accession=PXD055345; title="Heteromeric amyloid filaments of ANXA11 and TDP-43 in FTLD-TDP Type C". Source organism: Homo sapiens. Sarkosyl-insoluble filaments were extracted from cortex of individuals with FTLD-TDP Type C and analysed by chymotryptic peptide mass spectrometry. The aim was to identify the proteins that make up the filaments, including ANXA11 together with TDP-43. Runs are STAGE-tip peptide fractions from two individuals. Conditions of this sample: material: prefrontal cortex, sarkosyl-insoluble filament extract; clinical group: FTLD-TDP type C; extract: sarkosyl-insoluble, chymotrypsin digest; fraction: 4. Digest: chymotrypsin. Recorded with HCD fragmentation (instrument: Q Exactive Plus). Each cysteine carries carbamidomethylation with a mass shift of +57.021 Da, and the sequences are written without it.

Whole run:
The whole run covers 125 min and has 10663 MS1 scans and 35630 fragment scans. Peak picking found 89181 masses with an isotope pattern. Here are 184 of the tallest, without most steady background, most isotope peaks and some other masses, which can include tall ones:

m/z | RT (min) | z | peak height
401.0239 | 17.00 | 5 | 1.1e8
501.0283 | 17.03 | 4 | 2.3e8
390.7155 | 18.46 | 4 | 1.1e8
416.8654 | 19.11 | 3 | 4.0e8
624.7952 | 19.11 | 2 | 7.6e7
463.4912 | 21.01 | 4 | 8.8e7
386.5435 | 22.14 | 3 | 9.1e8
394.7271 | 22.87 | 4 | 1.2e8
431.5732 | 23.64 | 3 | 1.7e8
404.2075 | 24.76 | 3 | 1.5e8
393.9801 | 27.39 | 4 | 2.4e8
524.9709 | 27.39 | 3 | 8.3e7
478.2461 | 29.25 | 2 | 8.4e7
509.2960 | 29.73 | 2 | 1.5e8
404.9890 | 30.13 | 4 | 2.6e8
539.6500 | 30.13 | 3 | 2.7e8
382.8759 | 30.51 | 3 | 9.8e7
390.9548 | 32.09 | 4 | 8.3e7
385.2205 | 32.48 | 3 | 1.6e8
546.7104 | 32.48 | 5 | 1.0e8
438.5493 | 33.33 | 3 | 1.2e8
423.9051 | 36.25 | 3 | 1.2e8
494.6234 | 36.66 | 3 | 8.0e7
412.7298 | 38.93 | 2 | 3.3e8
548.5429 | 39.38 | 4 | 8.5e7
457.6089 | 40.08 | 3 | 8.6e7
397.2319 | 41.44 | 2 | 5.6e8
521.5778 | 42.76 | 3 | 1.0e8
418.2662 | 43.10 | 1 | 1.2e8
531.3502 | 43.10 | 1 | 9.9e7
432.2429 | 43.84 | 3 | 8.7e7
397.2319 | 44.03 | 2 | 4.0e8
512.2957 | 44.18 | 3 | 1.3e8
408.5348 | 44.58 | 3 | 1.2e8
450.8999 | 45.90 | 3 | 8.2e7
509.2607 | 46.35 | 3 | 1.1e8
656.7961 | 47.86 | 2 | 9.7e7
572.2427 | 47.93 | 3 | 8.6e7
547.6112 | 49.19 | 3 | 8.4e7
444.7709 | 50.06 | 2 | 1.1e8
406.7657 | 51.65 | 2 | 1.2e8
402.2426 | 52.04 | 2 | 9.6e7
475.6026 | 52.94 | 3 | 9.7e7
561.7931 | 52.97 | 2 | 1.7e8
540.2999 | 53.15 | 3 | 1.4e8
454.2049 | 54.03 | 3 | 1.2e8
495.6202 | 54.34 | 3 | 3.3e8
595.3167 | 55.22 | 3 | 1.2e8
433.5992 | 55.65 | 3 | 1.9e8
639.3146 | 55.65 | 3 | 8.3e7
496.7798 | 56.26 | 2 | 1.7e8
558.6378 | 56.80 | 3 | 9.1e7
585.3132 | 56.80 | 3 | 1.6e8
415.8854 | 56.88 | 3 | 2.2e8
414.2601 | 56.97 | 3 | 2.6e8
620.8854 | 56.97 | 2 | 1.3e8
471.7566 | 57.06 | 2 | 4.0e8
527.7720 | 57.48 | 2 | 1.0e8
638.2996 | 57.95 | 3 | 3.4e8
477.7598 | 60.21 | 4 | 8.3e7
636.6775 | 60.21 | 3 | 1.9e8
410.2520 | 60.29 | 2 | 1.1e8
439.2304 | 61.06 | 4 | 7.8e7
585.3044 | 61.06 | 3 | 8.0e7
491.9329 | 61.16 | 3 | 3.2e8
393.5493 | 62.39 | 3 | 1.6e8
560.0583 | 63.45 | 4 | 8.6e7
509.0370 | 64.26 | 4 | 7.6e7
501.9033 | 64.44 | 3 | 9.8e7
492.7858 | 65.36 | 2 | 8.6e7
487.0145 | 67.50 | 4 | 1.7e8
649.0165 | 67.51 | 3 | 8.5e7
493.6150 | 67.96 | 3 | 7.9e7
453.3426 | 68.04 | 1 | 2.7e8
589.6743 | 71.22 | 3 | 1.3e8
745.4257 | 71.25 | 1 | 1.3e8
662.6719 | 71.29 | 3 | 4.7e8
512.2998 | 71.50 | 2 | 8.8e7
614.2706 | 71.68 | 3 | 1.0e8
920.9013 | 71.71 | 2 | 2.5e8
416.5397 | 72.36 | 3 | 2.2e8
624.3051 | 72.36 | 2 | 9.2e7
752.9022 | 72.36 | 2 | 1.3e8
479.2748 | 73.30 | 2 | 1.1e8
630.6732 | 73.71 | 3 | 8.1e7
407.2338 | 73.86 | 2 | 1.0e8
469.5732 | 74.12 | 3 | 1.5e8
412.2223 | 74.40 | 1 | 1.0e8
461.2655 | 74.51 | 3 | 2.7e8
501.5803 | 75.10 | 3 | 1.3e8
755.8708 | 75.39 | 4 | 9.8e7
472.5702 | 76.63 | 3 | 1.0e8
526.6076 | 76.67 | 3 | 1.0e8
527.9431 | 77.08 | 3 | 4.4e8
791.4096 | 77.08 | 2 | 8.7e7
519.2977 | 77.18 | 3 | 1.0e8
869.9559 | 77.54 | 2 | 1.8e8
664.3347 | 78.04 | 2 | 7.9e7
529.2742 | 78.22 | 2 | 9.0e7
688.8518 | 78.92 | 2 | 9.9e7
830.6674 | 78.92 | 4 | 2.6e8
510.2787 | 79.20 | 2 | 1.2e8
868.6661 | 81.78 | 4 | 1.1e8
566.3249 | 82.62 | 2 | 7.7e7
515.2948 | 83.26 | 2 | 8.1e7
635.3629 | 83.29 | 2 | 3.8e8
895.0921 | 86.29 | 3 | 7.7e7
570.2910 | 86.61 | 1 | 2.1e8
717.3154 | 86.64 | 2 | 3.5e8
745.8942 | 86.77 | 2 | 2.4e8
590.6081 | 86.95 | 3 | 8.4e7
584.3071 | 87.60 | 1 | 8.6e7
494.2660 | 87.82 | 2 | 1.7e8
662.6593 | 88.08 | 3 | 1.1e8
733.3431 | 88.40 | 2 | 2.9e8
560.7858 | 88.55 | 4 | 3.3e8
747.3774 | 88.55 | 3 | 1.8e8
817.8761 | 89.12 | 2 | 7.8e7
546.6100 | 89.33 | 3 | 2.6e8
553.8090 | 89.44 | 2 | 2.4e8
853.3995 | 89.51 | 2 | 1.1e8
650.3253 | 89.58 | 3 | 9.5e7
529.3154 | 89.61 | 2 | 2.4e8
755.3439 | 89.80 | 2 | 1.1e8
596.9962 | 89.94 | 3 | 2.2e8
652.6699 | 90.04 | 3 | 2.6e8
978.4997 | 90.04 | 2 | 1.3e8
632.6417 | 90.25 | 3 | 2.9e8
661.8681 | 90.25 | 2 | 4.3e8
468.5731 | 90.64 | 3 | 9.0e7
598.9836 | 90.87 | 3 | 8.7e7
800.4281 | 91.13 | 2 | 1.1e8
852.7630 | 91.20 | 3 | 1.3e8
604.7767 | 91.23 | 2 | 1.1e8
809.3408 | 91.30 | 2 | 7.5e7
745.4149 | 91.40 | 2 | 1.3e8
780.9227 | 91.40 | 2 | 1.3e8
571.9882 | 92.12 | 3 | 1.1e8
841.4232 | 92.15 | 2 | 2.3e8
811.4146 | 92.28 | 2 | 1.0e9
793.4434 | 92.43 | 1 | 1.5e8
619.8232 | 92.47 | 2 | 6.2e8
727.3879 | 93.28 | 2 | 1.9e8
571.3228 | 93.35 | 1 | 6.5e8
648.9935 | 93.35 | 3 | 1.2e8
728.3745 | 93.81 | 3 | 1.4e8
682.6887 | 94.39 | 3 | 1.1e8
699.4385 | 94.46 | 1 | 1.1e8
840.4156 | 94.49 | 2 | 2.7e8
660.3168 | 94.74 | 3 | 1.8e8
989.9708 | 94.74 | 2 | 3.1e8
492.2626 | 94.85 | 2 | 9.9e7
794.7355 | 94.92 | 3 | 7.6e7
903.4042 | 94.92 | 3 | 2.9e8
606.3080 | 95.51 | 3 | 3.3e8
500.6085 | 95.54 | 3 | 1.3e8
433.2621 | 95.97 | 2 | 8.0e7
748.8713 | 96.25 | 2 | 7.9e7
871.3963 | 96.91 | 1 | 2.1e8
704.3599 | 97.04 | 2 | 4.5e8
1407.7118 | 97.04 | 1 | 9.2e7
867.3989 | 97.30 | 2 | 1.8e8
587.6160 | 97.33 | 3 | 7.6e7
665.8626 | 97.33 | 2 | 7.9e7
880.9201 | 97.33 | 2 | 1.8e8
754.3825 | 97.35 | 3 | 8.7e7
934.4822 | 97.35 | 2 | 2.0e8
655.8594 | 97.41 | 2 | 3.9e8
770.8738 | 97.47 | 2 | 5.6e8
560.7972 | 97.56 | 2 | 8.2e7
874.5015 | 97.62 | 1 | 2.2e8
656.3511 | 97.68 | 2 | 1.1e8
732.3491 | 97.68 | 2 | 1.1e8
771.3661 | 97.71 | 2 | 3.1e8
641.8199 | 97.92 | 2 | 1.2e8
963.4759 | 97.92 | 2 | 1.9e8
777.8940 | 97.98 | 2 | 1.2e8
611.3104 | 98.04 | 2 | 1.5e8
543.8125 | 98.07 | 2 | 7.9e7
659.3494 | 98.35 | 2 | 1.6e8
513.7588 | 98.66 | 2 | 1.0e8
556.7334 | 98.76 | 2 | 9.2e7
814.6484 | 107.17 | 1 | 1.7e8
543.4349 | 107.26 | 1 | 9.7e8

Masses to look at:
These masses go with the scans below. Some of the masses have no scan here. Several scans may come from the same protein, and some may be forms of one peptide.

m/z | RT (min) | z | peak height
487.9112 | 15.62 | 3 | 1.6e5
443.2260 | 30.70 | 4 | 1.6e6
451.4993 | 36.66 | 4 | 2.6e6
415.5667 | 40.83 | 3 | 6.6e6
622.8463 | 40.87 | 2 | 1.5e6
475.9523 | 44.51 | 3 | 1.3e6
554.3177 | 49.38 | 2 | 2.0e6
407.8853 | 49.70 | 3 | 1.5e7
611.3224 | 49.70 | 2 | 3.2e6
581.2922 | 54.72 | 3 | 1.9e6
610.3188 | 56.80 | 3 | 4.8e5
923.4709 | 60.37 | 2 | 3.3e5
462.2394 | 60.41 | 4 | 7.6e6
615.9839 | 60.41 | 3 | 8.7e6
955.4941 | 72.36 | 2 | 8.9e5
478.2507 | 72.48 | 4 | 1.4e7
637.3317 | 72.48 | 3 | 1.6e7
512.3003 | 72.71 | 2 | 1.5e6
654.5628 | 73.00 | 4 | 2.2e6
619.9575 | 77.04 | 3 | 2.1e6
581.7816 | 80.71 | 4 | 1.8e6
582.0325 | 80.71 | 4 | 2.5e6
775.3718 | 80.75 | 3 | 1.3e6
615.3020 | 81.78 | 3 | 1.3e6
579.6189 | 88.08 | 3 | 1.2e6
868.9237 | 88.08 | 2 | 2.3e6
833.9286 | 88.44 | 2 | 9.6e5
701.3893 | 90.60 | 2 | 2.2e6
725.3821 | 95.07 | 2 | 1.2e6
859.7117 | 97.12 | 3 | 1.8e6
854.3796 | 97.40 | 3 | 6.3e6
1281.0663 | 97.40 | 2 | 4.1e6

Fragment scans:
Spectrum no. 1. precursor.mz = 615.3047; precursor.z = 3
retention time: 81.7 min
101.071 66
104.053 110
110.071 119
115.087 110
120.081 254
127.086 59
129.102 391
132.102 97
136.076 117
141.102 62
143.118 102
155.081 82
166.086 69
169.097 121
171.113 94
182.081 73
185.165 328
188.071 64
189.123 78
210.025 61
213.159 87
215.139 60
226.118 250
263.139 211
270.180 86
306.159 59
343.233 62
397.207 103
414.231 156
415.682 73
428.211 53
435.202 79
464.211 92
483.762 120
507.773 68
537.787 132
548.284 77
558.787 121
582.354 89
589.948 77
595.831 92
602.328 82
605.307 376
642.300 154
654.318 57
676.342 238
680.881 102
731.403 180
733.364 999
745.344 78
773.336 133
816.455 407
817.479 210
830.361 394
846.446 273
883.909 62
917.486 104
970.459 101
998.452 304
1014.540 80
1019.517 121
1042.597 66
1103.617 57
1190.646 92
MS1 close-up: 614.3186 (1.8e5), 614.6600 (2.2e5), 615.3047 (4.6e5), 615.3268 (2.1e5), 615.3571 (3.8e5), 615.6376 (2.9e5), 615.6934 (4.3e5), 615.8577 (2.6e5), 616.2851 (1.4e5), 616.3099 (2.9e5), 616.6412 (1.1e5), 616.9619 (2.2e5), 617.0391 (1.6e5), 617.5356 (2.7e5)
Top candidate: not identified

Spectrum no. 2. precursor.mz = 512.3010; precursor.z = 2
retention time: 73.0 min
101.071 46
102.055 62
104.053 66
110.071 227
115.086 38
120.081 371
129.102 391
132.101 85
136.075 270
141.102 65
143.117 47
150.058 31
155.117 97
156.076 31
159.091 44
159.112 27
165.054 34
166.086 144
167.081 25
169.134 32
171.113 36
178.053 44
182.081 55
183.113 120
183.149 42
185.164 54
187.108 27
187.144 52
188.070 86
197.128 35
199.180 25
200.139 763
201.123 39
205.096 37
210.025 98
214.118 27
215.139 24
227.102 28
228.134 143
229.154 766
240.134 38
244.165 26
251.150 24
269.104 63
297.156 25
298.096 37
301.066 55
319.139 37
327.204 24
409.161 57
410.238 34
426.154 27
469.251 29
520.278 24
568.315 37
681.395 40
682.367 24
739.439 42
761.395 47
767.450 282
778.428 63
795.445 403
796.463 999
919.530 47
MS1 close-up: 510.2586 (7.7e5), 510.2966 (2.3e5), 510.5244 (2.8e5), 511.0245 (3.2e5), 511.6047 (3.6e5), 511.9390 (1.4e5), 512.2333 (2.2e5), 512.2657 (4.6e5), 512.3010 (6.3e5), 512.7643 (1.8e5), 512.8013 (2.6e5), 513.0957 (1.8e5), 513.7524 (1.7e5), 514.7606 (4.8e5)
Top candidate: NIGSRGPLPL (0.99)
From: Matrin-3 (MATR3, P43243)
Marked peaks: y_8 at 796.46 | y_2 at 229.15 | a_2 at 200.14 | b_8 at 795.45 | a_8 at 767.45 | b_2 at 228.13 | y_1 at 132.10 | internal IG-CO at 143.12 | y_7 at 739.44 | internal IG at 171.11 | b_7 at 682.37

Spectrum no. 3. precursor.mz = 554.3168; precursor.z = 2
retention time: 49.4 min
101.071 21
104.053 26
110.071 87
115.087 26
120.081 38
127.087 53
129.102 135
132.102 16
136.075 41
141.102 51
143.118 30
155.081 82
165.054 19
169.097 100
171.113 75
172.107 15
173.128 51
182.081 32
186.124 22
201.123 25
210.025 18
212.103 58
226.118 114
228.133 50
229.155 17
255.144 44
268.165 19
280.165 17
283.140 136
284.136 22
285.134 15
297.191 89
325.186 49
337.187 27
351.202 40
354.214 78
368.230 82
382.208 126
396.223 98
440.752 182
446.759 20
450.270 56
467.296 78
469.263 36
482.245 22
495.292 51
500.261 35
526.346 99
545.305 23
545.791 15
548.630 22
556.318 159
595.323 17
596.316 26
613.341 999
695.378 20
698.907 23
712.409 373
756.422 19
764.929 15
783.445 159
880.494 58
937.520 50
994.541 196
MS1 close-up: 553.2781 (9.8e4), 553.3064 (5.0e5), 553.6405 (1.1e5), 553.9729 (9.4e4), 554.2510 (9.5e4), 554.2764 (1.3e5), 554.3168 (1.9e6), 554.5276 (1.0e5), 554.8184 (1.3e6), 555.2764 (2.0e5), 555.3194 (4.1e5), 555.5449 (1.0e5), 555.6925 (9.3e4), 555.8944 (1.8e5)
Top candidate: LGGPAVGPRGNL (0.99)
From: Matrin-3 (MATR3, P43243)
Marked peaks: y_6 at 613.34 | y_7 at 712.41 | y_11 at 994.54 | y_9++ at 440.75 | y_5 at 556.32 | y_8 at 783.45 | internal GGPA at 283.14 | internal GPA at 226.12 | internal PA at 169.10 | b_5 at 396.22 | a_4 at 297.19 | a_5 at 368.23 | internal GP at 155.08 | a_6 at 467.30 | b_2 at 171.11 | internal GGP at 212.10 | y_9 at 880.49 | internal GP-CO at 127.09 | internal PA-CO at 141.10 | b_6 at 495.29 | y_10 at 937.52 | b_3 at 228.13 | b_4 at 325.19 | y_10++ at 469.26 | a_2 at 143.12 | y_6-NH3 at 596.32 | p-H2O++ at 545.31 | y_7-NH3 at 695.38 | internal PAV at 268.17 | y_1 at 132.10

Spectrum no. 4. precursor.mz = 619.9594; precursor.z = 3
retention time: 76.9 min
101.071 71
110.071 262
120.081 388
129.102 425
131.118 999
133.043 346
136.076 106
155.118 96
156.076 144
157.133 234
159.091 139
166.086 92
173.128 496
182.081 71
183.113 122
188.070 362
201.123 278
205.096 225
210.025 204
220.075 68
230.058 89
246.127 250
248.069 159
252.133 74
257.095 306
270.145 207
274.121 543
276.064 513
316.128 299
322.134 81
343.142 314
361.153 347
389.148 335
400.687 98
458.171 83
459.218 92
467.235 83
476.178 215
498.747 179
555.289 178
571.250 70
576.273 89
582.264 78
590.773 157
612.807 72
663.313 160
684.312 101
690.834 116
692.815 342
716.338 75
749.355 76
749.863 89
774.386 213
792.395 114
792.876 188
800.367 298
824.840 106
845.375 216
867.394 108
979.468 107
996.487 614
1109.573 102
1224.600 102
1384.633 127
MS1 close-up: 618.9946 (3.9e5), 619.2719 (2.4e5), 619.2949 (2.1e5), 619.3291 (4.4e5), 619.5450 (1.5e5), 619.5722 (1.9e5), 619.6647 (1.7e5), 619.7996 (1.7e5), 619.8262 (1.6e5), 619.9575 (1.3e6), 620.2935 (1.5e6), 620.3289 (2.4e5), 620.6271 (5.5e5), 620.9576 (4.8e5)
Top candidate: LCSICDLPVHSNKEW (0.99)
From: Matrin-3 (MATR3, P43243)
Marked peaks: y_8 at 996.49 | b_2 at 274.12 | b_3 at 361.15 | imm. C(cam) at 133.04 | y_11++ at 692.82 | internal ICD at 389.15 | b_3-H2O at 343.14 | y_2-H2O at 316.13 | y_6 at 800.37 | imm. H at 110.07 | a_2 at 246.13 | y_1 at 205.10 | internal SICD at 476.18 | y_13++ at 792.88 | y_8++ at 498.75 | y_9++ at 555.29 | y_5 at 663.31 | imm. W at 159.09 | y_11 at 1384.63 | y_8-NH3 at 979.47 | y_10 at 1224.60 | y_9 at 1109.57 | y_6++ at 400.69 | internal SNKE at 459.22 | y_12++ isotope at 749.86 | y_4 at 576.27 | internal HSNK at 467.24 | y_14+++ at 582.26 | y_12++ at 749.36 | y_10++ at 612.81

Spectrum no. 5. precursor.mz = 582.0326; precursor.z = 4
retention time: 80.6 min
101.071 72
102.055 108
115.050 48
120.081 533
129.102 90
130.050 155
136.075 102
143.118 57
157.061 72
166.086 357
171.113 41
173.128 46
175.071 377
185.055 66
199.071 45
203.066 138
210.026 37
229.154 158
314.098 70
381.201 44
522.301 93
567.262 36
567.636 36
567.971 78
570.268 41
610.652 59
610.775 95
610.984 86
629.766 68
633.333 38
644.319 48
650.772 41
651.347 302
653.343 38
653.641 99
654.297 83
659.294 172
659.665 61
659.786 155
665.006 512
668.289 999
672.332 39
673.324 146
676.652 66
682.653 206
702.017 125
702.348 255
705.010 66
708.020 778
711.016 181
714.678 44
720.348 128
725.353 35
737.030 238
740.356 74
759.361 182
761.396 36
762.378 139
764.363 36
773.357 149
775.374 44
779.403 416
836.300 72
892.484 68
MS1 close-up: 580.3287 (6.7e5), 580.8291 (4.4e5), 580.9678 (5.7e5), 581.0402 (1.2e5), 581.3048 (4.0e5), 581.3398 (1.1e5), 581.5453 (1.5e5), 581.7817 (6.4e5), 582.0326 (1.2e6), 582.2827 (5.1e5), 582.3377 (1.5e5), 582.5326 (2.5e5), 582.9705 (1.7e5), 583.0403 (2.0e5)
Top candidate: DSEYERMGRGPGPLQERSLF via the M+1 peak (0.99)
From: Matrin-3 (MATR3, P43243)
Marked peaks: b_12++ at 668.29 | y_18+++ at 708.02 | imm. F at 120.08 | y_17+++ at 665.01 | y_6 at 779.40 | a_2 at 175.07 | y_1 at 166.09 | y_5 at 651.35 | y_19+++ at 737.03 | b_18+++ at 682.65 | b_14++ at 773.36 | y_6-NH3 at 762.38 | b_2 at 203.07 | b_19+++ at 720.35 | imm. E at 102.06 | imm. Y at 136.08 | b_17+++ at 653.64 | y_4 at 522.30 | y_16+++ isotope at 610.98 | y_15+++ isotope at 567.97 | imm. Q at 101.07 | b_3-H2O at 314.10 | y_7 at 892.48 | b_2-H2O at 185.06 | y_16+++ at 610.65 | p+++ at 775.37 | y_6-H2O++ at 381.20 | y_5-H2O at 633.33 | y_15+++ at 567.64 | y_6-H2O at 761.40

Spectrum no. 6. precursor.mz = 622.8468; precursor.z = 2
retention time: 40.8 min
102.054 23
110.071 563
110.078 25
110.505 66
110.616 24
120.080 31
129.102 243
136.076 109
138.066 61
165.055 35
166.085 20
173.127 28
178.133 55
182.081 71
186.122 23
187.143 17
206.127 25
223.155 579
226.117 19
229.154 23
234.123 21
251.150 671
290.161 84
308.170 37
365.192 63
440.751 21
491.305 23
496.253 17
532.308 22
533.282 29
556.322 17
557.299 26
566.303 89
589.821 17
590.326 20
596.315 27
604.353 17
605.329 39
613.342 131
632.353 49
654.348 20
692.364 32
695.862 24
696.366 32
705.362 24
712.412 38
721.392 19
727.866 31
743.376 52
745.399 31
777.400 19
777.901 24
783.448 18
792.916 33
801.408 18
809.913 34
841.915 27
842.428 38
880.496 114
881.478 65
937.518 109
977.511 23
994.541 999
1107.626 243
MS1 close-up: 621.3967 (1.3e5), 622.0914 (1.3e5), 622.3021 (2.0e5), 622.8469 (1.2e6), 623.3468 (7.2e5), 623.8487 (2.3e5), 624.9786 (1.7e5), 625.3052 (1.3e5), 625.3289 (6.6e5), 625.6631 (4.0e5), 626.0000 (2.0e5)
Relative to scan 3, this peptide measures about 137.06 Da heavier. Shared peaks include that scan's y_5, y_6, y_7, y_8, y_9, y_9++, y_10 and y_11. Shifted by that mass: scan 3's b_2 to 308.17 (b_3 here), b_3 to 365.19 (b_4 here), b_5 to 533.28 (b_6 here), b_6 to 632.35 (b_7 here).
Top candidate: HLGGPAVGPRGNL (0.99)
From: Matrin-3 (MATR3, P43243)
Marked peaks: y_11 at 994.54 | b_2 at 251.15 | a_2 at 223.16 | imm. H at 110.07 | y_12 at 1107.63 | y_6 at 613.34 | y_9 at 880.50 | y_10 at 937.52 | b_3-H2O at 290.16 | b_4 at 365.19 | b_7 at 632.35 | y_7 at 712.41 | b_3 at 308.17 | b_6 at 533.28 | y_6-NH3 at 596.32 | b_12++ at 557.30 | y_11-NH3 at 977.51 | y_9++ at 440.75 | internal GPA at 226.12 | y_8 at 783.45 | a_7 at 604.35 | y_5 at 556.32

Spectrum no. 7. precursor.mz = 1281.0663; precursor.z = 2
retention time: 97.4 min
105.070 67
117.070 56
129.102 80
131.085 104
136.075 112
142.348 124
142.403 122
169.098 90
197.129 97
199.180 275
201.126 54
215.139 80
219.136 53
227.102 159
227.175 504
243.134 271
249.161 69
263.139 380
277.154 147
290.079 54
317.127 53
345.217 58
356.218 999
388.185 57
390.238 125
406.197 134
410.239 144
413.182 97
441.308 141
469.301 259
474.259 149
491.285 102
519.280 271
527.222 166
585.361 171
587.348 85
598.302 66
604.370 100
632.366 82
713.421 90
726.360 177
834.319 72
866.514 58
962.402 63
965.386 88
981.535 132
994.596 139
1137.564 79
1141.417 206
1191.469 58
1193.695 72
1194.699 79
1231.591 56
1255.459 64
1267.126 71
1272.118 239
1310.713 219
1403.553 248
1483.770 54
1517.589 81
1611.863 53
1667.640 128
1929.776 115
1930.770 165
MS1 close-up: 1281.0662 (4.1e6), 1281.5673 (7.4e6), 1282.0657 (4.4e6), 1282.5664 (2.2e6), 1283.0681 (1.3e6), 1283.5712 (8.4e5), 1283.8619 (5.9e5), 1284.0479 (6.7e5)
Top candidate: LLEIYPEWNPDNDTGHTMGDPF (0.90)
From: Matrin-3 (MATR3, P43243)
Marked peaks: b_3 at 356.22 | b_2 at 227.18 | y_2 at 263.14 | a_2 at 199.18 | internal LEIY at 519.28 | b_4 at 469.30 | y_13 at 1403.55 | internal PEWN at 527.22 | y_17 isotope at 1930.77 | a_4 at 441.31 | internal EIY at 406.20 | y_17 at 1929.78 | imm. Y at 136.08 | a_5 at 604.37 | internal PEW at 413.18 | y_17++ at 965.39 | b_5 at 632.37 | y_14 at 1517.59 | y_9 at 962.40 | y_11 at 1191.47 | internal EIY-H2O at 388.19

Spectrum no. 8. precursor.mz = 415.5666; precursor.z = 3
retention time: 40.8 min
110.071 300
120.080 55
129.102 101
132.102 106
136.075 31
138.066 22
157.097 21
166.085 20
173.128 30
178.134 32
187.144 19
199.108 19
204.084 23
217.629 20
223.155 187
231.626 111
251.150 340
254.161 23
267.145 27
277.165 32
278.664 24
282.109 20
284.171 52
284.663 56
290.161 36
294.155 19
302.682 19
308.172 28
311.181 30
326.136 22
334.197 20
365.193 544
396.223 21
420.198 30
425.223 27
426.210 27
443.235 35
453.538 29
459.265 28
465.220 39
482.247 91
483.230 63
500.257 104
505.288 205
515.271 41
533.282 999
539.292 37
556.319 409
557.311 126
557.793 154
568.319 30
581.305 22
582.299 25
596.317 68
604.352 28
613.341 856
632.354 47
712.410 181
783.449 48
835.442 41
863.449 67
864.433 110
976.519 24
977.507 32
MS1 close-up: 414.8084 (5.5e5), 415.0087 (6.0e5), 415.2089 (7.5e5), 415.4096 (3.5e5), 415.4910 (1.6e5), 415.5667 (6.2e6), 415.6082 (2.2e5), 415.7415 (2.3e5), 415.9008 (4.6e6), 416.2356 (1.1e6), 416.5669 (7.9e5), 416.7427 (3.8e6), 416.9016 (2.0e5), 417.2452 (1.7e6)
Same neutral mass as scan 6, in a different charge state and at about the same time. Shared peaks include scan 6's b_3, b_4, b_6, b_7, y_5, y_6, y_7 and y_8.
Top candidate: HLGGPAVGPRGNL (0.99)
From: Matrin-3 (MATR3, P43243)
Marked peaks: b_6 at 533.28 | y_6 at 613.34 | b_4 at 365.19 | y_5 at 556.32 | b_2 at 251.15 | imm. H at 110.07 | a_6 at 505.29 | a_2 at 223.16 | y_7 at 712.41 | b_5++ at 231.63 | y_1 at 132.10 | internal VG-CO at 129.10 | y_6-NH3 at 596.32 | y_8 at 783.45 | b_7 at 632.35 | b_6-H2O at 515.27 | y_5-NH3 at 539.29 | b_3-H2O at 290.16 | y_11-NH3 at 977.51 | internal GPR at 311.18 | y_4 at 459.27 | a_7 at 604.35 | b_3 at 308.17 | b_6++ at 267.15 | internal PRGN at 425.22 | y_5++ at 278.66 | internal PR at 254.16 | internal VG at 157.10

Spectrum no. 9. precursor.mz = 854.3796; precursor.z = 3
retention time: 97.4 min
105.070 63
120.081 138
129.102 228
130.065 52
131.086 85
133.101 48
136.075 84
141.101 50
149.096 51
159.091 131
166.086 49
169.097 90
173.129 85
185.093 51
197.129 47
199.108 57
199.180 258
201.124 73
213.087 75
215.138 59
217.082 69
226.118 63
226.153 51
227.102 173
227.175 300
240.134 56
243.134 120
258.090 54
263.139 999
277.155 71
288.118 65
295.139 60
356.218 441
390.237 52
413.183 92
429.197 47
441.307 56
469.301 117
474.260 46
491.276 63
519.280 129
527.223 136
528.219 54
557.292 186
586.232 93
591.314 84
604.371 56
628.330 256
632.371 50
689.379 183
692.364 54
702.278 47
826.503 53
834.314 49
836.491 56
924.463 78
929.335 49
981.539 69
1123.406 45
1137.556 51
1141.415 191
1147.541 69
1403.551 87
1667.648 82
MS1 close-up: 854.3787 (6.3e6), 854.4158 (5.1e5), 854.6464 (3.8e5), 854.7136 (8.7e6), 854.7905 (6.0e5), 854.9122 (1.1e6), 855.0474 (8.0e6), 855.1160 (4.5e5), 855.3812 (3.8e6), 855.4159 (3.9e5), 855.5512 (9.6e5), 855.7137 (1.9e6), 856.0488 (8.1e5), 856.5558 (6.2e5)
The same neutral mass as scan 7, at another charge and at about the same time. The peaks in common include that scan's b_2, b_3, b_4, b_5, y_2 and y_13.
Top candidate: LLEIYPEWNPDNDTGHTMGDPF (0.90)
From: Matrin-3 (MATR3, P43243)
Marked peaks: y_2 at 263.14 | b_3 at 356.22 | b_2 at 227.18 | a_2 at 199.18 | imm. F at 120.08 | internal PEWN at 527.22 | imm. W at 159.09 | internal LEIY at 519.28 | b_4 at 469.30 | internal PEW at 413.18 | y_13 at 1403.55 | imm. Y at 136.08 | a_4 at 441.31 | a_5 at 604.37 | b_5 at 632.37 | y_1 at 166.09 | y_13++ at 702.28

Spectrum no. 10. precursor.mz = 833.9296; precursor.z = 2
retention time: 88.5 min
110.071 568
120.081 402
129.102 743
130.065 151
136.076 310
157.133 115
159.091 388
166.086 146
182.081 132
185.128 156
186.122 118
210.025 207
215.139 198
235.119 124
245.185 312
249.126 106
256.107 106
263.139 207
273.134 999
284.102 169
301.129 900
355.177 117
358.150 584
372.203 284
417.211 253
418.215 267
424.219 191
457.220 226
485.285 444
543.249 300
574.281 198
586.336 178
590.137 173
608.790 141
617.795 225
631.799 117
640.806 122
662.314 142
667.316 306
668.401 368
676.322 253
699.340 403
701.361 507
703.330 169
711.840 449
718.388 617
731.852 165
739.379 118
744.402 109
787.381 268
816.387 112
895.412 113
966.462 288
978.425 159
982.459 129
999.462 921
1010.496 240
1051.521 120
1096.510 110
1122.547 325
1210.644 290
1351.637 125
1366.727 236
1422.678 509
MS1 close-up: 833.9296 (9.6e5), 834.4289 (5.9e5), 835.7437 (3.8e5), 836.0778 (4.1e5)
Top candidate: NWGVSSRPDPPSAAIL (0.99)
From: Extended synaptotagmin-1 (ESYT1, Q9BSJ8)
Marked peaks: a_2 at 273.13 | b_9 at 999.46 | b_2 at 301.13 | b_3 at 358.15 | b_14 at 1422.68 | b_14++ at 711.84 | imm. W at 159.09 | y_7 at 668.40 | y_2 at 245.19 | b_13-H2O++ at 667.32 | y_12 at 1210.64 | b_7 at 787.38 | b_13++ at 676.32 | y_14 at 1366.73 | b_4 at 457.22 | internal PPSAA at 424.22 | b_2-NH3 at 284.10 | b_14-NH3++ at 703.33 | internal AI at 185.13 | b_13 at 1351.64 | b_12++ at 640.81 | b_12-H2O++ at 631.80 | internal AI-CO at 157.13 | b_10 at 1096.51

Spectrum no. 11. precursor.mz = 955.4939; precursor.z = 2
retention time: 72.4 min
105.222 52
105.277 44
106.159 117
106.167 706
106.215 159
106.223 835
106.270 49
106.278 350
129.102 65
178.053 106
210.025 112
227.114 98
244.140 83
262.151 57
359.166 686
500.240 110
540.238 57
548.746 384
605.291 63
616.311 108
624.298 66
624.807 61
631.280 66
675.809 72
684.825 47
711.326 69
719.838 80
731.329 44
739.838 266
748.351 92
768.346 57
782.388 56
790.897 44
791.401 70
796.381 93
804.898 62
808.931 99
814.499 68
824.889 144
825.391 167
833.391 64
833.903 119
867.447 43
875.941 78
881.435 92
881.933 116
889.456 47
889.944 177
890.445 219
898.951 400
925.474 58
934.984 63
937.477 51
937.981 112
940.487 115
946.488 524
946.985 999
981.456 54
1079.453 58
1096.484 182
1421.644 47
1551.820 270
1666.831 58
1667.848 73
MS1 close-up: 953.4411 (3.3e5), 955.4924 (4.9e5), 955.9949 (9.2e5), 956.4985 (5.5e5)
Top candidate: SRDSQGHGRDLSAAGIGLL (0.99)
From: Matrin-3 (MATR3, P43243)
Marked peaks: p-NH3++ at 946.99 | b_3 at 359.17 | p-H2O++ at 946.49 | b_10++ at 548.75 | y_16 at 1551.82 | b_15-NH3++ at 739.84 | b_18++ isotope at 890.45 | b_10 at 1096.48 | b_18++ at 889.94 | b_17-NH3++ isotope at 825.39 | b_17-NH3++ at 824.89 | b_18-NH3++ isotope at 881.93 | b_2-NH3 at 227.11 | b_16-NH3++ at 796.38 | b_18-NH3++ at 881.44 | b_15++ at 748.35 | b_2 at 244.14 | b_14++ at 719.84 | y_17 isotope at 1667.85 | b_13-NH3++ at 675.81 | b_14-NH3++ at 711.33 | y_9 at 814.50 | b_6 at 631.28 | b_11++ at 605.29 | b_16++ at 804.90 | b_10-NH3 at 1079.45 | y_17 at 1666.83 | b_10-NH3++ at 540.24 | b_7 at 768.35 | b_9 at 981.46 | b_14-NH3 at 1421.64

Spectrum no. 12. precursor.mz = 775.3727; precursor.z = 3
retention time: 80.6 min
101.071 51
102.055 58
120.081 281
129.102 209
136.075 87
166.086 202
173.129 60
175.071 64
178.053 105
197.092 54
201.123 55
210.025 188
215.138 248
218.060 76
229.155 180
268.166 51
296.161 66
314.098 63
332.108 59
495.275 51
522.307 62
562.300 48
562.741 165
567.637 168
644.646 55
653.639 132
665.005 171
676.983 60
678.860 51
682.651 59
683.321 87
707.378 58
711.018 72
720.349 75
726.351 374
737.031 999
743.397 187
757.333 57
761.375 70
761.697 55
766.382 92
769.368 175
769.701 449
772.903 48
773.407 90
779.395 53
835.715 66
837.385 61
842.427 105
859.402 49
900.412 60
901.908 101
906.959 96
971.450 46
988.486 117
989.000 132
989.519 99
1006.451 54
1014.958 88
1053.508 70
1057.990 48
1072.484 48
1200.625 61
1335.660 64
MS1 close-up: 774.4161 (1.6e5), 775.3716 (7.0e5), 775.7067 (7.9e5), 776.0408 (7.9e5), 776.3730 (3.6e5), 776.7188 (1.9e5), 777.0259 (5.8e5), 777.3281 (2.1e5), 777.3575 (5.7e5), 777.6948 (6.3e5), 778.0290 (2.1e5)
Top candidate: DSEYERMGRGPGPLQERSLF (0.99)
From: Matrin-3 (MATR3, P43243)
Marked peaks: y_19+++ at 737.03 | p-NH3+++ at 769.70 | imm. F at 120.08 | y_1 at 166.09 | p-H2O+++ at 769.37 | y_17+++ at 665.01 | b_9++ at 562.74 | y_17-NH3++ at 988.49 | y_15-NH3++ at 842.43 | b_16++ at 901.91 | y_16-NH3++ at 906.96 | b_18-NH3++ at 1014.96 | imm. Y at 136.08 | a_2 at 175.07 | b_3-H2O at 314.10 | y_4 at 522.31 | y_11 at 1200.63 | b_15++ at 837.39 | b_3 at 332.11 | imm. E at 102.06 | y_13++ at 707.38 | y_6 at 779.40 | internal GPL at 268.17 | imm. Q at 101.07 | y_8++ at 495.28 | y_12++ at 678.86 | y_14++ at 772.90 | b_17-NH3++ at 971.45

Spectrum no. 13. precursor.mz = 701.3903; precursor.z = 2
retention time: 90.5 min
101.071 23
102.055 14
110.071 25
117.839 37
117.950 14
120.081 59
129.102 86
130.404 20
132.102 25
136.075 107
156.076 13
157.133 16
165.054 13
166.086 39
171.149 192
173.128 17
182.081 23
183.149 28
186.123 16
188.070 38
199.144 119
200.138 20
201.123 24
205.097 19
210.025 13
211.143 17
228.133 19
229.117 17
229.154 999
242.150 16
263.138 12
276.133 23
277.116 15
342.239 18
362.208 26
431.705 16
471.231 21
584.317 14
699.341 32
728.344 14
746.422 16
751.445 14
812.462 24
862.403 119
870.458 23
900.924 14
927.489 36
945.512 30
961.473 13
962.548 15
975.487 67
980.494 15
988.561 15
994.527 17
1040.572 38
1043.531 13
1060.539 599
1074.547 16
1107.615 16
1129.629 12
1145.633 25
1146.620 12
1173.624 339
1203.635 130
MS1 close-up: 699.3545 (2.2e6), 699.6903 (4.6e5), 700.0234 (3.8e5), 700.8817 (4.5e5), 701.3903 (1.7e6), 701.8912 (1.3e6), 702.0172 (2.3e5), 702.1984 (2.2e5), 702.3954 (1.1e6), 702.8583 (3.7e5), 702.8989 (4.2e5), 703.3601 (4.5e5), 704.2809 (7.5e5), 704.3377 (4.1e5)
Top candidate: VVYLDRAQDLPL (0.99)
From: Extended synaptotagmin-1 (ESYT1, Q9BSJ8)
Marked peaks: y_2 at 229.15 | b_9 at 1060.54 | b_10 at 1173.62 | a_2 at 171.15 | y_10 at 1203.64 | b_2 at 199.14 | imm. Y at 136.08 | y_9 at 1040.57 | y_8 at 927.49 | b_8 at 945.51 | b_3 at 362.21 | a_10 at 1145.63 | y_1 at 132.10 | y_7 at 812.46 | internal LD-CO at 201.12 | imm. Q at 101.07 | internal DRAQ at 471.23 | y_3 at 342.24 | internal LD at 229.12 | y_2-H2O at 211.14 | b_6 at 746.42 | internal VY at 263.14

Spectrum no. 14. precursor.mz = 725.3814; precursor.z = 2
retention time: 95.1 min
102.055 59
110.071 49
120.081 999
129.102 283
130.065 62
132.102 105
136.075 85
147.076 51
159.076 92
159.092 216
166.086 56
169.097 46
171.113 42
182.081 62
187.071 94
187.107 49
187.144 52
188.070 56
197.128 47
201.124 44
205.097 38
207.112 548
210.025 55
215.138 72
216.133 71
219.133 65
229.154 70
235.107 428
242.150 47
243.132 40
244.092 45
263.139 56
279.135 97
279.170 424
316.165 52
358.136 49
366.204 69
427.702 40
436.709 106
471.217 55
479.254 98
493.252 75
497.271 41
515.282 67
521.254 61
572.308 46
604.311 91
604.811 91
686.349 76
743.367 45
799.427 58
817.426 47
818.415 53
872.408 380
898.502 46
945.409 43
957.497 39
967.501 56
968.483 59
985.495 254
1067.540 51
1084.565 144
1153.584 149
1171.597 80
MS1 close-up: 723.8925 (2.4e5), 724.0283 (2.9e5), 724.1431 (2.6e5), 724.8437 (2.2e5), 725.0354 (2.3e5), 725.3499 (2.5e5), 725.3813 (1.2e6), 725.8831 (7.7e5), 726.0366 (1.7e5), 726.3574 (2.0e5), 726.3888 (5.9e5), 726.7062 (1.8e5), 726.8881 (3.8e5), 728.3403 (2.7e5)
Top candidate: GESKLGGNEIVSFL (0.99)
From: Dolichol-phosphate mannosyltransferase subunit 1 (DPM1, O60762)
Marked peaks: imm. F at 120.08 | internal SF-CO at 207.11 | internal SF at 235.11 | y_2 at 279.17 | b_9 at 872.41 | b_10 at 985.50 | b_12-H2O at 1153.58 | b_11 at 1084.57 | b_9++ at 436.71 | y_1 at 132.10 | b_2 at 187.07 | a_2 at 159.08 | b_12 at 1171.60 | b_10++ at 493.25 | internal EI-CO at 215.14 | internal SK at 216.13 | y_3 at 366.20 | b_5 at 515.28 | imm. E at 102.06 | b_11-NH3 at 1067.54 | internal VS at 187.11 | internal GGNE at 358.14 | b_6 at 572.31 | internal VS-H2O at 169.10 | internal NE at 244.09 | b_8 at 743.37 | internal LG at 171.11 | b_5-H2O at 497.27 | internal EI at 243.13 | b_9-H2O++ at 427.70 | a_10 at 957.50

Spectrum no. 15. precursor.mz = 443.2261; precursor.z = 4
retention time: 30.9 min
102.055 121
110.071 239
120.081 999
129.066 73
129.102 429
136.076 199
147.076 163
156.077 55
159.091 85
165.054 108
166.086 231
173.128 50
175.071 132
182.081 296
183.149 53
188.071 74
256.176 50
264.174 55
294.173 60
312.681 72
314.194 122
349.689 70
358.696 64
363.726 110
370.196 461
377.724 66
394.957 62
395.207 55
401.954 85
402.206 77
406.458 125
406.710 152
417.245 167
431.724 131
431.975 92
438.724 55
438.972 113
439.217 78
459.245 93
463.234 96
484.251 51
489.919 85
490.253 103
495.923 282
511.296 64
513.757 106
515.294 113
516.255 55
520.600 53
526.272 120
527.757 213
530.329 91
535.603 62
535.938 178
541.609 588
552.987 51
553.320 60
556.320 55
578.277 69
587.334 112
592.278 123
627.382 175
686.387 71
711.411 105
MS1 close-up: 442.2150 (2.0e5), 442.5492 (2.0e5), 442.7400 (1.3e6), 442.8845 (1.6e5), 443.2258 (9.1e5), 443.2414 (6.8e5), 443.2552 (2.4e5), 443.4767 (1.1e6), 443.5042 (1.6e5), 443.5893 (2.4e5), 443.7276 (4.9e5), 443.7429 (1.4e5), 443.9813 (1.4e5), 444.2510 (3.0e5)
Top candidate: RVPRDDWEEKRHF (0.99)
From: Matrin-3 (MATR3, P43243)
Marked peaks: b_2-NH3++ at 120.08 | b_6++ at 370.20 | imm. H at 110.07 | y_1 at 166.09 | b_8++ at 527.76 | b_9++ at 592.28 | imm. E at 102.06 | p-NH3++++ at 438.97 | y_4 at 587.33 | b_11+++ isotope at 490.25 | b_7++ at 463.23 | y_3 at 459.25 | b_11+++ at 489.92 | imm. W at 159.09 | b_5++ at 312.68 | y_5-H2O++ at 349.69 | y_5++ at 358.70 | b_12+++ at 535.60 | y_4++ at 294.17 | y_7++ at 516.26 | p-H2O++++ at 438.72 | b_2 at 256.18

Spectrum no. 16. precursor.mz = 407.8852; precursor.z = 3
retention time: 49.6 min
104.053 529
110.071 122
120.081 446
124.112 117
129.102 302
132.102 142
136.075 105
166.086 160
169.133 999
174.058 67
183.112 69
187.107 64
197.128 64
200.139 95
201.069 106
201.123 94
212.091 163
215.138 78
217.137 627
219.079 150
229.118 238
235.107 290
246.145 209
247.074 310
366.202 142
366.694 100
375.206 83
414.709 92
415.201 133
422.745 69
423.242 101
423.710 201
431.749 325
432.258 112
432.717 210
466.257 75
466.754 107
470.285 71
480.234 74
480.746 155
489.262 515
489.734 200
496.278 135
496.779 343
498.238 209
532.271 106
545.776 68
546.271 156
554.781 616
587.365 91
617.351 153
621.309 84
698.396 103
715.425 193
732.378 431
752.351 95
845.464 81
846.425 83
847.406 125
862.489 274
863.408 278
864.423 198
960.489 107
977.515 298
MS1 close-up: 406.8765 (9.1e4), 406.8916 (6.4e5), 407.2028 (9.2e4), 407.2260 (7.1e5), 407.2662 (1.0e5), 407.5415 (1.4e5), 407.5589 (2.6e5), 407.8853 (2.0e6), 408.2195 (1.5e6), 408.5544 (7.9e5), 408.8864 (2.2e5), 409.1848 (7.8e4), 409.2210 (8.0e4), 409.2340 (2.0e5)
Top candidate: IMDFQRGKNL (0.99)
From: Matrin-3 (MATR3, P43243)
Marked peaks: a_2 at 217.14 | y_9++ at 554.78 | imm. M at 104.05 | y_8++ at 489.26 | imm. F at 120.08 | y_7++ at 431.75 | internal MD at 247.07 | y_8 at 977.52 | y_7 at 862.49 | y_2-NH3 at 229.12 | y_2 at 246.15 | y_6 at 715.43 | y_9-NH3++ at 546.27 | y_8-NH3++ at 480.75 | internal MD-CO at 219.08 | y_1 at 132.10 | y_8-NH3 at 960.49 | y_6-NH3 at 698.40 | y_5 at 587.37 | y_7-NH3 at 845.46 | internal QRGK at 470.29 | b_9++ at 545.78

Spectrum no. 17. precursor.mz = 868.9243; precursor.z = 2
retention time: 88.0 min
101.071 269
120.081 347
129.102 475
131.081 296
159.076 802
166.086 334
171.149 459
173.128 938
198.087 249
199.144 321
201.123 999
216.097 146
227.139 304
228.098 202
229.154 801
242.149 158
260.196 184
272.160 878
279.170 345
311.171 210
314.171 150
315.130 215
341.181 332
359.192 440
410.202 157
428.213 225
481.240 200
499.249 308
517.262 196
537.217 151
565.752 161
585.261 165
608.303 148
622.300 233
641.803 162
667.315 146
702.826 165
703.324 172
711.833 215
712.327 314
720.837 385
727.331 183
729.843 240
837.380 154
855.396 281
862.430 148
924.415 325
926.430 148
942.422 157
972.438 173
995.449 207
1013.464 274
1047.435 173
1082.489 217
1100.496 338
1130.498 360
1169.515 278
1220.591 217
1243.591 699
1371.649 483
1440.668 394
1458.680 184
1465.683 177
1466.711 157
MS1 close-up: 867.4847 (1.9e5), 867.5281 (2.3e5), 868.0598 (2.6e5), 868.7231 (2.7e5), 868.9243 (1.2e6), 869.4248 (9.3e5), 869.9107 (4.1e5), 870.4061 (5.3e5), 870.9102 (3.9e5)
Top candidate: SALSSASTSSHNLQSIF (0.99)
From: Matrin-3 (MATR3, P43243)
Marked peaks: internal LS at 201.12 | internal LS-CO at 173.13 | b_3 at 272.16 | b_2 at 159.08 | b_13 at 1243.59 | b_14 at 1371.65 | b_4 at 359.19 | b_15-H2O at 1440.67 | b_15-H2O++ at 720.84 | b_12 at 1130.50 | imm. F at 120.08 | y_2 at 279.17 | y_1 at 166.09 | b_4-H2O at 341.18 | b_6-H2O at 499.25 | a_2 at 131.08 | imm. Q at 101.07 | internal QS-H2O at 198.09 | b_15++ at 729.84 | b_13++ at 622.30 | b_5-H2O at 428.21 | y_11 at 1220.59 | b_6 at 517.26 | b_15 at 1458.68 | y_14 at 1465.68 | b_12++ at 565.75 | internal LQ at 242.15 | internal QS at 216.10

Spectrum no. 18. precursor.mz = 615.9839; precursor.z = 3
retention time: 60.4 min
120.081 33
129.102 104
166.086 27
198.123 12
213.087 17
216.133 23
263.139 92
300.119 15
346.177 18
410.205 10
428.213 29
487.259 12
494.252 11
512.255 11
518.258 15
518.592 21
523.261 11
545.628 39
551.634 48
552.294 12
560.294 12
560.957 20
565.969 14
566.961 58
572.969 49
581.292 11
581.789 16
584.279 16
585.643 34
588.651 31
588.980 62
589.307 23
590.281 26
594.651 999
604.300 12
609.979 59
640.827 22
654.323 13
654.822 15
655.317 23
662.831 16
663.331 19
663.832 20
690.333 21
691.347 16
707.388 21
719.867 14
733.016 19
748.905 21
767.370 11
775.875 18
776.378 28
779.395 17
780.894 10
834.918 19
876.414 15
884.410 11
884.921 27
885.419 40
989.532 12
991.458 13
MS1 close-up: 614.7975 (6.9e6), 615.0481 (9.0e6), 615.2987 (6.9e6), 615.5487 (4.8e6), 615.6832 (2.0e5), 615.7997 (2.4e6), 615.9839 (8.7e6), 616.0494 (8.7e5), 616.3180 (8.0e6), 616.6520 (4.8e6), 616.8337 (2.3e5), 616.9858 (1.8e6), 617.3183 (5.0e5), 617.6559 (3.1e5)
Compared with scan 12, this peptide measures about 478.17 Da lighter. Recurring here: that scan's y_1, y_6 and y_13++. Moved by the same mass, divided by the ion's charge: scan 12's b_16++ to 662.83 (b_12++ here).
Top candidate: ERM(ox)GRGPGPLQERSLF (0.90)
From: Matrin-3 (MATR3, P43243)
Marked peaks: p-CH4SO+++ at 594.65 | p-H2O+++ at 609.98 | y_15+++ at 572.97 | imm. F at 120.08 | b_14-NH3++ isotope at 776.38 | y_1 at 166.09 | b_12-NH3++ 2nd isotope at 655.32 | b_11-H2O++ at 589.31 | y_13++ at 707.39 | b_12++ 2nd isotope at 663.83 | b_12++ isotope at 663.33 | b_14-NH3++ at 775.88 | y_6 at 779.40 | b_12++ at 662.83 | b_12-NH3++ isotope at 654.82 | b_12-NH3++ at 654.32 | y_8 at 989.53 | y_14++ at 780.89

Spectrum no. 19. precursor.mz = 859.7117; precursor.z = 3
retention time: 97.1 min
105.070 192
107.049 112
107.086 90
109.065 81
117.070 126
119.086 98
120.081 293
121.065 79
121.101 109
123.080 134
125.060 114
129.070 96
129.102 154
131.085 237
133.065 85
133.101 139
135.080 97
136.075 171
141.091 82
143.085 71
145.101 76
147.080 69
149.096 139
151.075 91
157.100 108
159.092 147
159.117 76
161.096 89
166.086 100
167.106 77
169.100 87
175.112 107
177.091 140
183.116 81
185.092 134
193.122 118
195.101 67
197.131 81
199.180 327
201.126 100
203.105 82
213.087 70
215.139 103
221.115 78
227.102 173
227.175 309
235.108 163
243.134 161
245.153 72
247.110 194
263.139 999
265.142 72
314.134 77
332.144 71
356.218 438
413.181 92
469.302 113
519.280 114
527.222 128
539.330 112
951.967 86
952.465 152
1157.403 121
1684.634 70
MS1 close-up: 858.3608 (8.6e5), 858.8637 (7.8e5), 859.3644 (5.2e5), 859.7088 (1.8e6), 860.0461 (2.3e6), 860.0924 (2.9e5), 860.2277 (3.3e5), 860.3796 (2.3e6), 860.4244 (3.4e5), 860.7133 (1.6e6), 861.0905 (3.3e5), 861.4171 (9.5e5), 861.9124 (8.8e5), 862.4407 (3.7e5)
Compared with scan 7, the neutral mass is about 16.00 Da heavier. Shared peaks include that scan's b_2, b_3, b_4 and y_2.
Top candidate: LLEIYPEWNPDNDTGHTM(ox)GDPF (0.60)
From: Matrin-3 (MATR3, P43243), if the peptide is right
Marked peaks: y_2 at 263.14 | b_3 at 356.22 | a_2 at 199.18 | b_2 at 227.18 | imm. F at 120.08 | imm. Y at 136.08 | imm. W at 159.09 | internal PEWN at 527.22 | internal LEIY at 519.28 | b_4 at 469.30 | y_1 at 166.09 | internal PEW at 413.18

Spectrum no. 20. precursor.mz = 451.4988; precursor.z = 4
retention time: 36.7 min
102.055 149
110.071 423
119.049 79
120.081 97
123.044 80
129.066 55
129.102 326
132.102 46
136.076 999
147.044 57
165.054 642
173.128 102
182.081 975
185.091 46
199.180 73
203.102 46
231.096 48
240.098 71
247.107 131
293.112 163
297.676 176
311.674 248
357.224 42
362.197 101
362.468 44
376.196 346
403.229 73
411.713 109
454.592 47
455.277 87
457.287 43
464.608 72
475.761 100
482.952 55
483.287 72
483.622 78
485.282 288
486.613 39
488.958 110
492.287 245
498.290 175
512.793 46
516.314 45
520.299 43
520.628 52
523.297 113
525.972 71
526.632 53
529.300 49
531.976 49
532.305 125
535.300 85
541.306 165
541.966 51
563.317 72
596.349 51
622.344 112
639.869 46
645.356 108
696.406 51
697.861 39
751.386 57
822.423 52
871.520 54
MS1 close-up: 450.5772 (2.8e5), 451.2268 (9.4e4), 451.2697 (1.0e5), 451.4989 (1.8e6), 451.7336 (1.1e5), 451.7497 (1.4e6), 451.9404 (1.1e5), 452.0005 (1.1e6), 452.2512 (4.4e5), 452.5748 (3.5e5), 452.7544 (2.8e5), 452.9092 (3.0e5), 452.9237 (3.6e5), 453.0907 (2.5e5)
Top candidate: RISQHEAKIKSLTEY (0.99)
From: Kinesin-1 heavy chain (KIF5B, P33176)
Marked peaks: imm. Y at 136.08 | y_1 at 182.08 | imm. H at 110.07 | b_6++ at 376.20 | b_4 at 485.28 | b_5++ at 311.67 | b_13+++ at 498.29 | b_14+++ at 541.31 | y_2-H2O at 293.11 | imm. E at 102.06 | b_9++ at 532.31 | b_9-H2O++ at 523.30 | b_5 at 622.34 | b_7++ at 411.71 | b_8++ at 475.76 | b_12+++ at 464.61 | b_6 at 751.39 | b_7 at 822.42 | b_10++ at 596.35 | b_12++ at 696.41 | internal TE at 231.10 | b_11++ at 639.87 | internal TE-CO at 203.10 | a_4 at 457.29 | b_3 at 357.22

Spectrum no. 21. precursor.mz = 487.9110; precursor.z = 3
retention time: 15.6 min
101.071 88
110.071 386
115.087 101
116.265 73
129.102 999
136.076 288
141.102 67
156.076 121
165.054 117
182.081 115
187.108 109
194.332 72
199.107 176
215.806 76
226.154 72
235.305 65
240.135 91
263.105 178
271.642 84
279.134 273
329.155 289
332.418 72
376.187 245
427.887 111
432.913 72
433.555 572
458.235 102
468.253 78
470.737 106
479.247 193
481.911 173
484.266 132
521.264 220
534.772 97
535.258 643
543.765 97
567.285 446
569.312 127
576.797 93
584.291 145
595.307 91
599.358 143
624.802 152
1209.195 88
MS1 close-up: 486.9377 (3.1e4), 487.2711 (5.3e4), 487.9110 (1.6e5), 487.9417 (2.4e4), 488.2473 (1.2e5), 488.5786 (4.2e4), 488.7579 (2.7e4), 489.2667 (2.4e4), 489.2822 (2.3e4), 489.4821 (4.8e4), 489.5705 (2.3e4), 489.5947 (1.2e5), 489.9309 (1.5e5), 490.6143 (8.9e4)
Top candidate: GRDGRSATREPPY (0.99)
From: Matrin-3 (MATR3, P43243)
Marked peaks: b_10-NH3++ at 535.26 | y_10++ at 567.29 | b_3 at 329.16 | imm. Y at 136.08 | y_2 at 279.13 | y_3 at 376.19 | b_9++ at 479.25 | p-H2O+++ at 481.91 | y_11++ at 624.80 | b_3-H2O++ at 156.08 | y_1 at 182.08 | b_9-NH3++ at 470.74 | internal ATRE at 458.24 | b_10-H2O++ at 534.77 | b_10++ at 543.77 | b_5++ at 271.64

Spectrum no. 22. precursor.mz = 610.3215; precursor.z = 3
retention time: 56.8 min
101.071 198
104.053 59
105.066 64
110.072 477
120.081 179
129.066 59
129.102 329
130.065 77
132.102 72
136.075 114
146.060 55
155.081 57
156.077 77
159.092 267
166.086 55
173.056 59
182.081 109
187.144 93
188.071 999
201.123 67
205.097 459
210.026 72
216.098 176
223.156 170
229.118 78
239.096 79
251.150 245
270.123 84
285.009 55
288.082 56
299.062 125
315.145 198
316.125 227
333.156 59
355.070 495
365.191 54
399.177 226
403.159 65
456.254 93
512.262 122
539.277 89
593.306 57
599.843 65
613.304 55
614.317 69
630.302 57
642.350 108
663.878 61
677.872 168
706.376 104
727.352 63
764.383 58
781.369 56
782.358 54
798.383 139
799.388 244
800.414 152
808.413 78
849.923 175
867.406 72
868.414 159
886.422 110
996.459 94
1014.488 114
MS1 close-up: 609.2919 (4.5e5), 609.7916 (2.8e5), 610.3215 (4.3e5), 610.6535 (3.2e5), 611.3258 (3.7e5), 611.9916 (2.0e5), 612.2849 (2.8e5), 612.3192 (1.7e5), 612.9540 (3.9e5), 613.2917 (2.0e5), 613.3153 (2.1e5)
Relative to scan 8, the neutral mass is about 584.26 Da heavier. Recurring here: scan 8's b_2, b_4 and y_1.
Top candidate: HLGGPAVGPRGNLGAGN(deam)GNL (0.50); HLGGPAVGPRGNLGAGNGNL via the M+1 peak (0.25); HLGGPAVGPRGNLGAGNGN(deam)L (0.05)
From: Matrin-3 (MATR3, P43243), if the peptide is right
Marked peaks (best match): imm. H at 110.07 | b_2 at 251.15 | a_2 at 223.16 | b_15++ at 677.87 | b_14++ at 642.35 | b_16++ at 706.38 | y_2-NH3 at 229.12 | y_1 at 132.10 | b_4 at 365.19

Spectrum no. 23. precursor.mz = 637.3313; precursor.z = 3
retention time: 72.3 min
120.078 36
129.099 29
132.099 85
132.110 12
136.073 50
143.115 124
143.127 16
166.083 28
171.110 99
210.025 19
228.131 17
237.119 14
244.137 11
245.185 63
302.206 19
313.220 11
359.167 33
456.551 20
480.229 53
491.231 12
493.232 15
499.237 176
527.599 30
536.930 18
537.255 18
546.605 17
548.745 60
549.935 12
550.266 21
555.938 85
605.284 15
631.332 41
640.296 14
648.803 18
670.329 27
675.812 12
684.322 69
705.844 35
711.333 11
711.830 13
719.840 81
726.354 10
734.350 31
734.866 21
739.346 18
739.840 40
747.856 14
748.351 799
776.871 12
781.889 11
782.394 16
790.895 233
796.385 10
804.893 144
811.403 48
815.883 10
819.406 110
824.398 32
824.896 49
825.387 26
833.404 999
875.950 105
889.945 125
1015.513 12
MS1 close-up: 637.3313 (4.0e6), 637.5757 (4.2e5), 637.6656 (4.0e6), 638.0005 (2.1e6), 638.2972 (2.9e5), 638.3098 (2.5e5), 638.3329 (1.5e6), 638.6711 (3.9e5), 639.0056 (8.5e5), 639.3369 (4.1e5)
The same neutral mass as scan 11, at another charge and at about the same time. Recurring here: scan 11's b_2, b_3, b_10++, b_11++, b_14++, b_15++, b_16++ and b_18++.
Top candidate: SRDSQGHGRDLSAAGIGLL (0.99)
From: Matrin-3 (MATR3, P43243)
Marked peaks: b_17++ at 833.40 | b_15++ at 748.35 | b_16++ at 804.89 | b_18++ at 889.95 | b_14++ at 719.84 | b_13++ at 684.32 | y_2 at 245.19 | b_10++ at 548.75 | b_17-NH3++ at 824.90 | p-H2O+++ at 631.33 | b_15-NH3++ at 739.84 | b_3 at 359.17 | b_17-H2O++ at 824.40 | y_3 at 302.21 | b_12++ at 648.80 | b_15-H2O++ at 739.35 | b_11++ at 605.28 | b_12-NH3++ at 640.30 | b_14-NH3++ isotope at 711.83 | b_9++ at 491.23 | b_13-NH3++ at 675.81 | b_2 at 244.14 | b_14-NH3++ at 711.33 | b_16-NH3++ at 796.39

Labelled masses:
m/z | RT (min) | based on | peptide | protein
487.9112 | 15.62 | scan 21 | GRDGRSATREPPY | MATR3
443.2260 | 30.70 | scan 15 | RVPRDDWEEKRHF | MATR3
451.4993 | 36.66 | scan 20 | RISQHEAKIKSLTEY | KIF5B
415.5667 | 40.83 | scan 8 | HLGGPAVGPRGNL | MATR3
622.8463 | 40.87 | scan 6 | HLGGPAVGPRGNL | MATR3
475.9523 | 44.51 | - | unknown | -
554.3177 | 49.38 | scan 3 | LGGPAVGPRGNL | MATR3
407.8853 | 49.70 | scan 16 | IMDFQRGKNL | MATR3
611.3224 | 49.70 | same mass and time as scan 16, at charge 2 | IMDFQRGKNL | MATR3
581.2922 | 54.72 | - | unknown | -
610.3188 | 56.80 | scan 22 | HLGGPAVGPRGNLGAGN(deam)GNL (uncertain) | MATR3, if the peptide is right
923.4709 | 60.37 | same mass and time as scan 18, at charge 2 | ERM(ox)GRGPGPLQERSLF | MATR3
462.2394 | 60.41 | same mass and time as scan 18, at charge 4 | ERM(ox)GRGPGPLQERSLF | MATR3
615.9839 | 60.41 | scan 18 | ERM(ox)GRGPGPLQERSLF | MATR3
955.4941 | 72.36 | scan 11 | SRDSQGHGRDLSAAGIGLL | MATR3
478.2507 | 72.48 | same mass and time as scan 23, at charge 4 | SRDSQGHGRDLSAAGIGLL | MATR3
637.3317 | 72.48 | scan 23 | SRDSQGHGRDLSAAGIGLL | MATR3
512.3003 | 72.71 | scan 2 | NIGSRGPLPL | MATR3
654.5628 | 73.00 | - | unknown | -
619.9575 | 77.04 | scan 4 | LCSICDLPVHSNKEW | MATR3
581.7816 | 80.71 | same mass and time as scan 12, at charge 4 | DSEYERMGRGPGPLQERSLF | MATR3
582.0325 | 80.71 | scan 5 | DSEYERMGRGPGPLQERSLF via the M+1 peak | MATR3
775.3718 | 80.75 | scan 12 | DSEYERMGRGPGPLQERSLF | MATR3
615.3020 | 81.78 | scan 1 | unknown | -
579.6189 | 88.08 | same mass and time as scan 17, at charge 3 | SALSSASTSSHNLQSIF | MATR3
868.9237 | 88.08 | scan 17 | SALSSASTSSHNLQSIF | MATR3
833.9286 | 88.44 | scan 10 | NWGVSSRPDPPSAAIL | ESYT1
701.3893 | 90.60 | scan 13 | VVYLDRAQDLPL | ESYT1
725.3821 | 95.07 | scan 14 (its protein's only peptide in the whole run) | GESKLGGNEIVSFL | DPM1 (rests on one peptide)
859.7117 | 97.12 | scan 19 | LLEIYPEWNPDNDTGHTM(ox)GDPF (uncertain) | MATR3, if the peptide is right
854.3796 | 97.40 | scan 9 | LLEIYPEWNPDNDTGHTMGDPF | MATR3
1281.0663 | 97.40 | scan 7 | LLEIYPEWNPDNDTGHTMGDPF | MATR3

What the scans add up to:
- Scans 2, 3, 4, 5, 6, 7, 8, 9, 11, 12, 15, 16, 17, 18, 21 and 23: 12 peptides of Matrin-3 (MATR3, P43243). These scans cover residues 11-29, 71-97, 159-184, 247-266, 292-306, 322-343, 364-376 and 402-411 of its 847 residues. Scans 19 and 22 may belong here too.
- Scans 10 and 13: 2 peptides of Extended synaptotagmin-1 (ESYT1, Q9BSJ8). These scans cover residues 465-492 of its 1104 residues.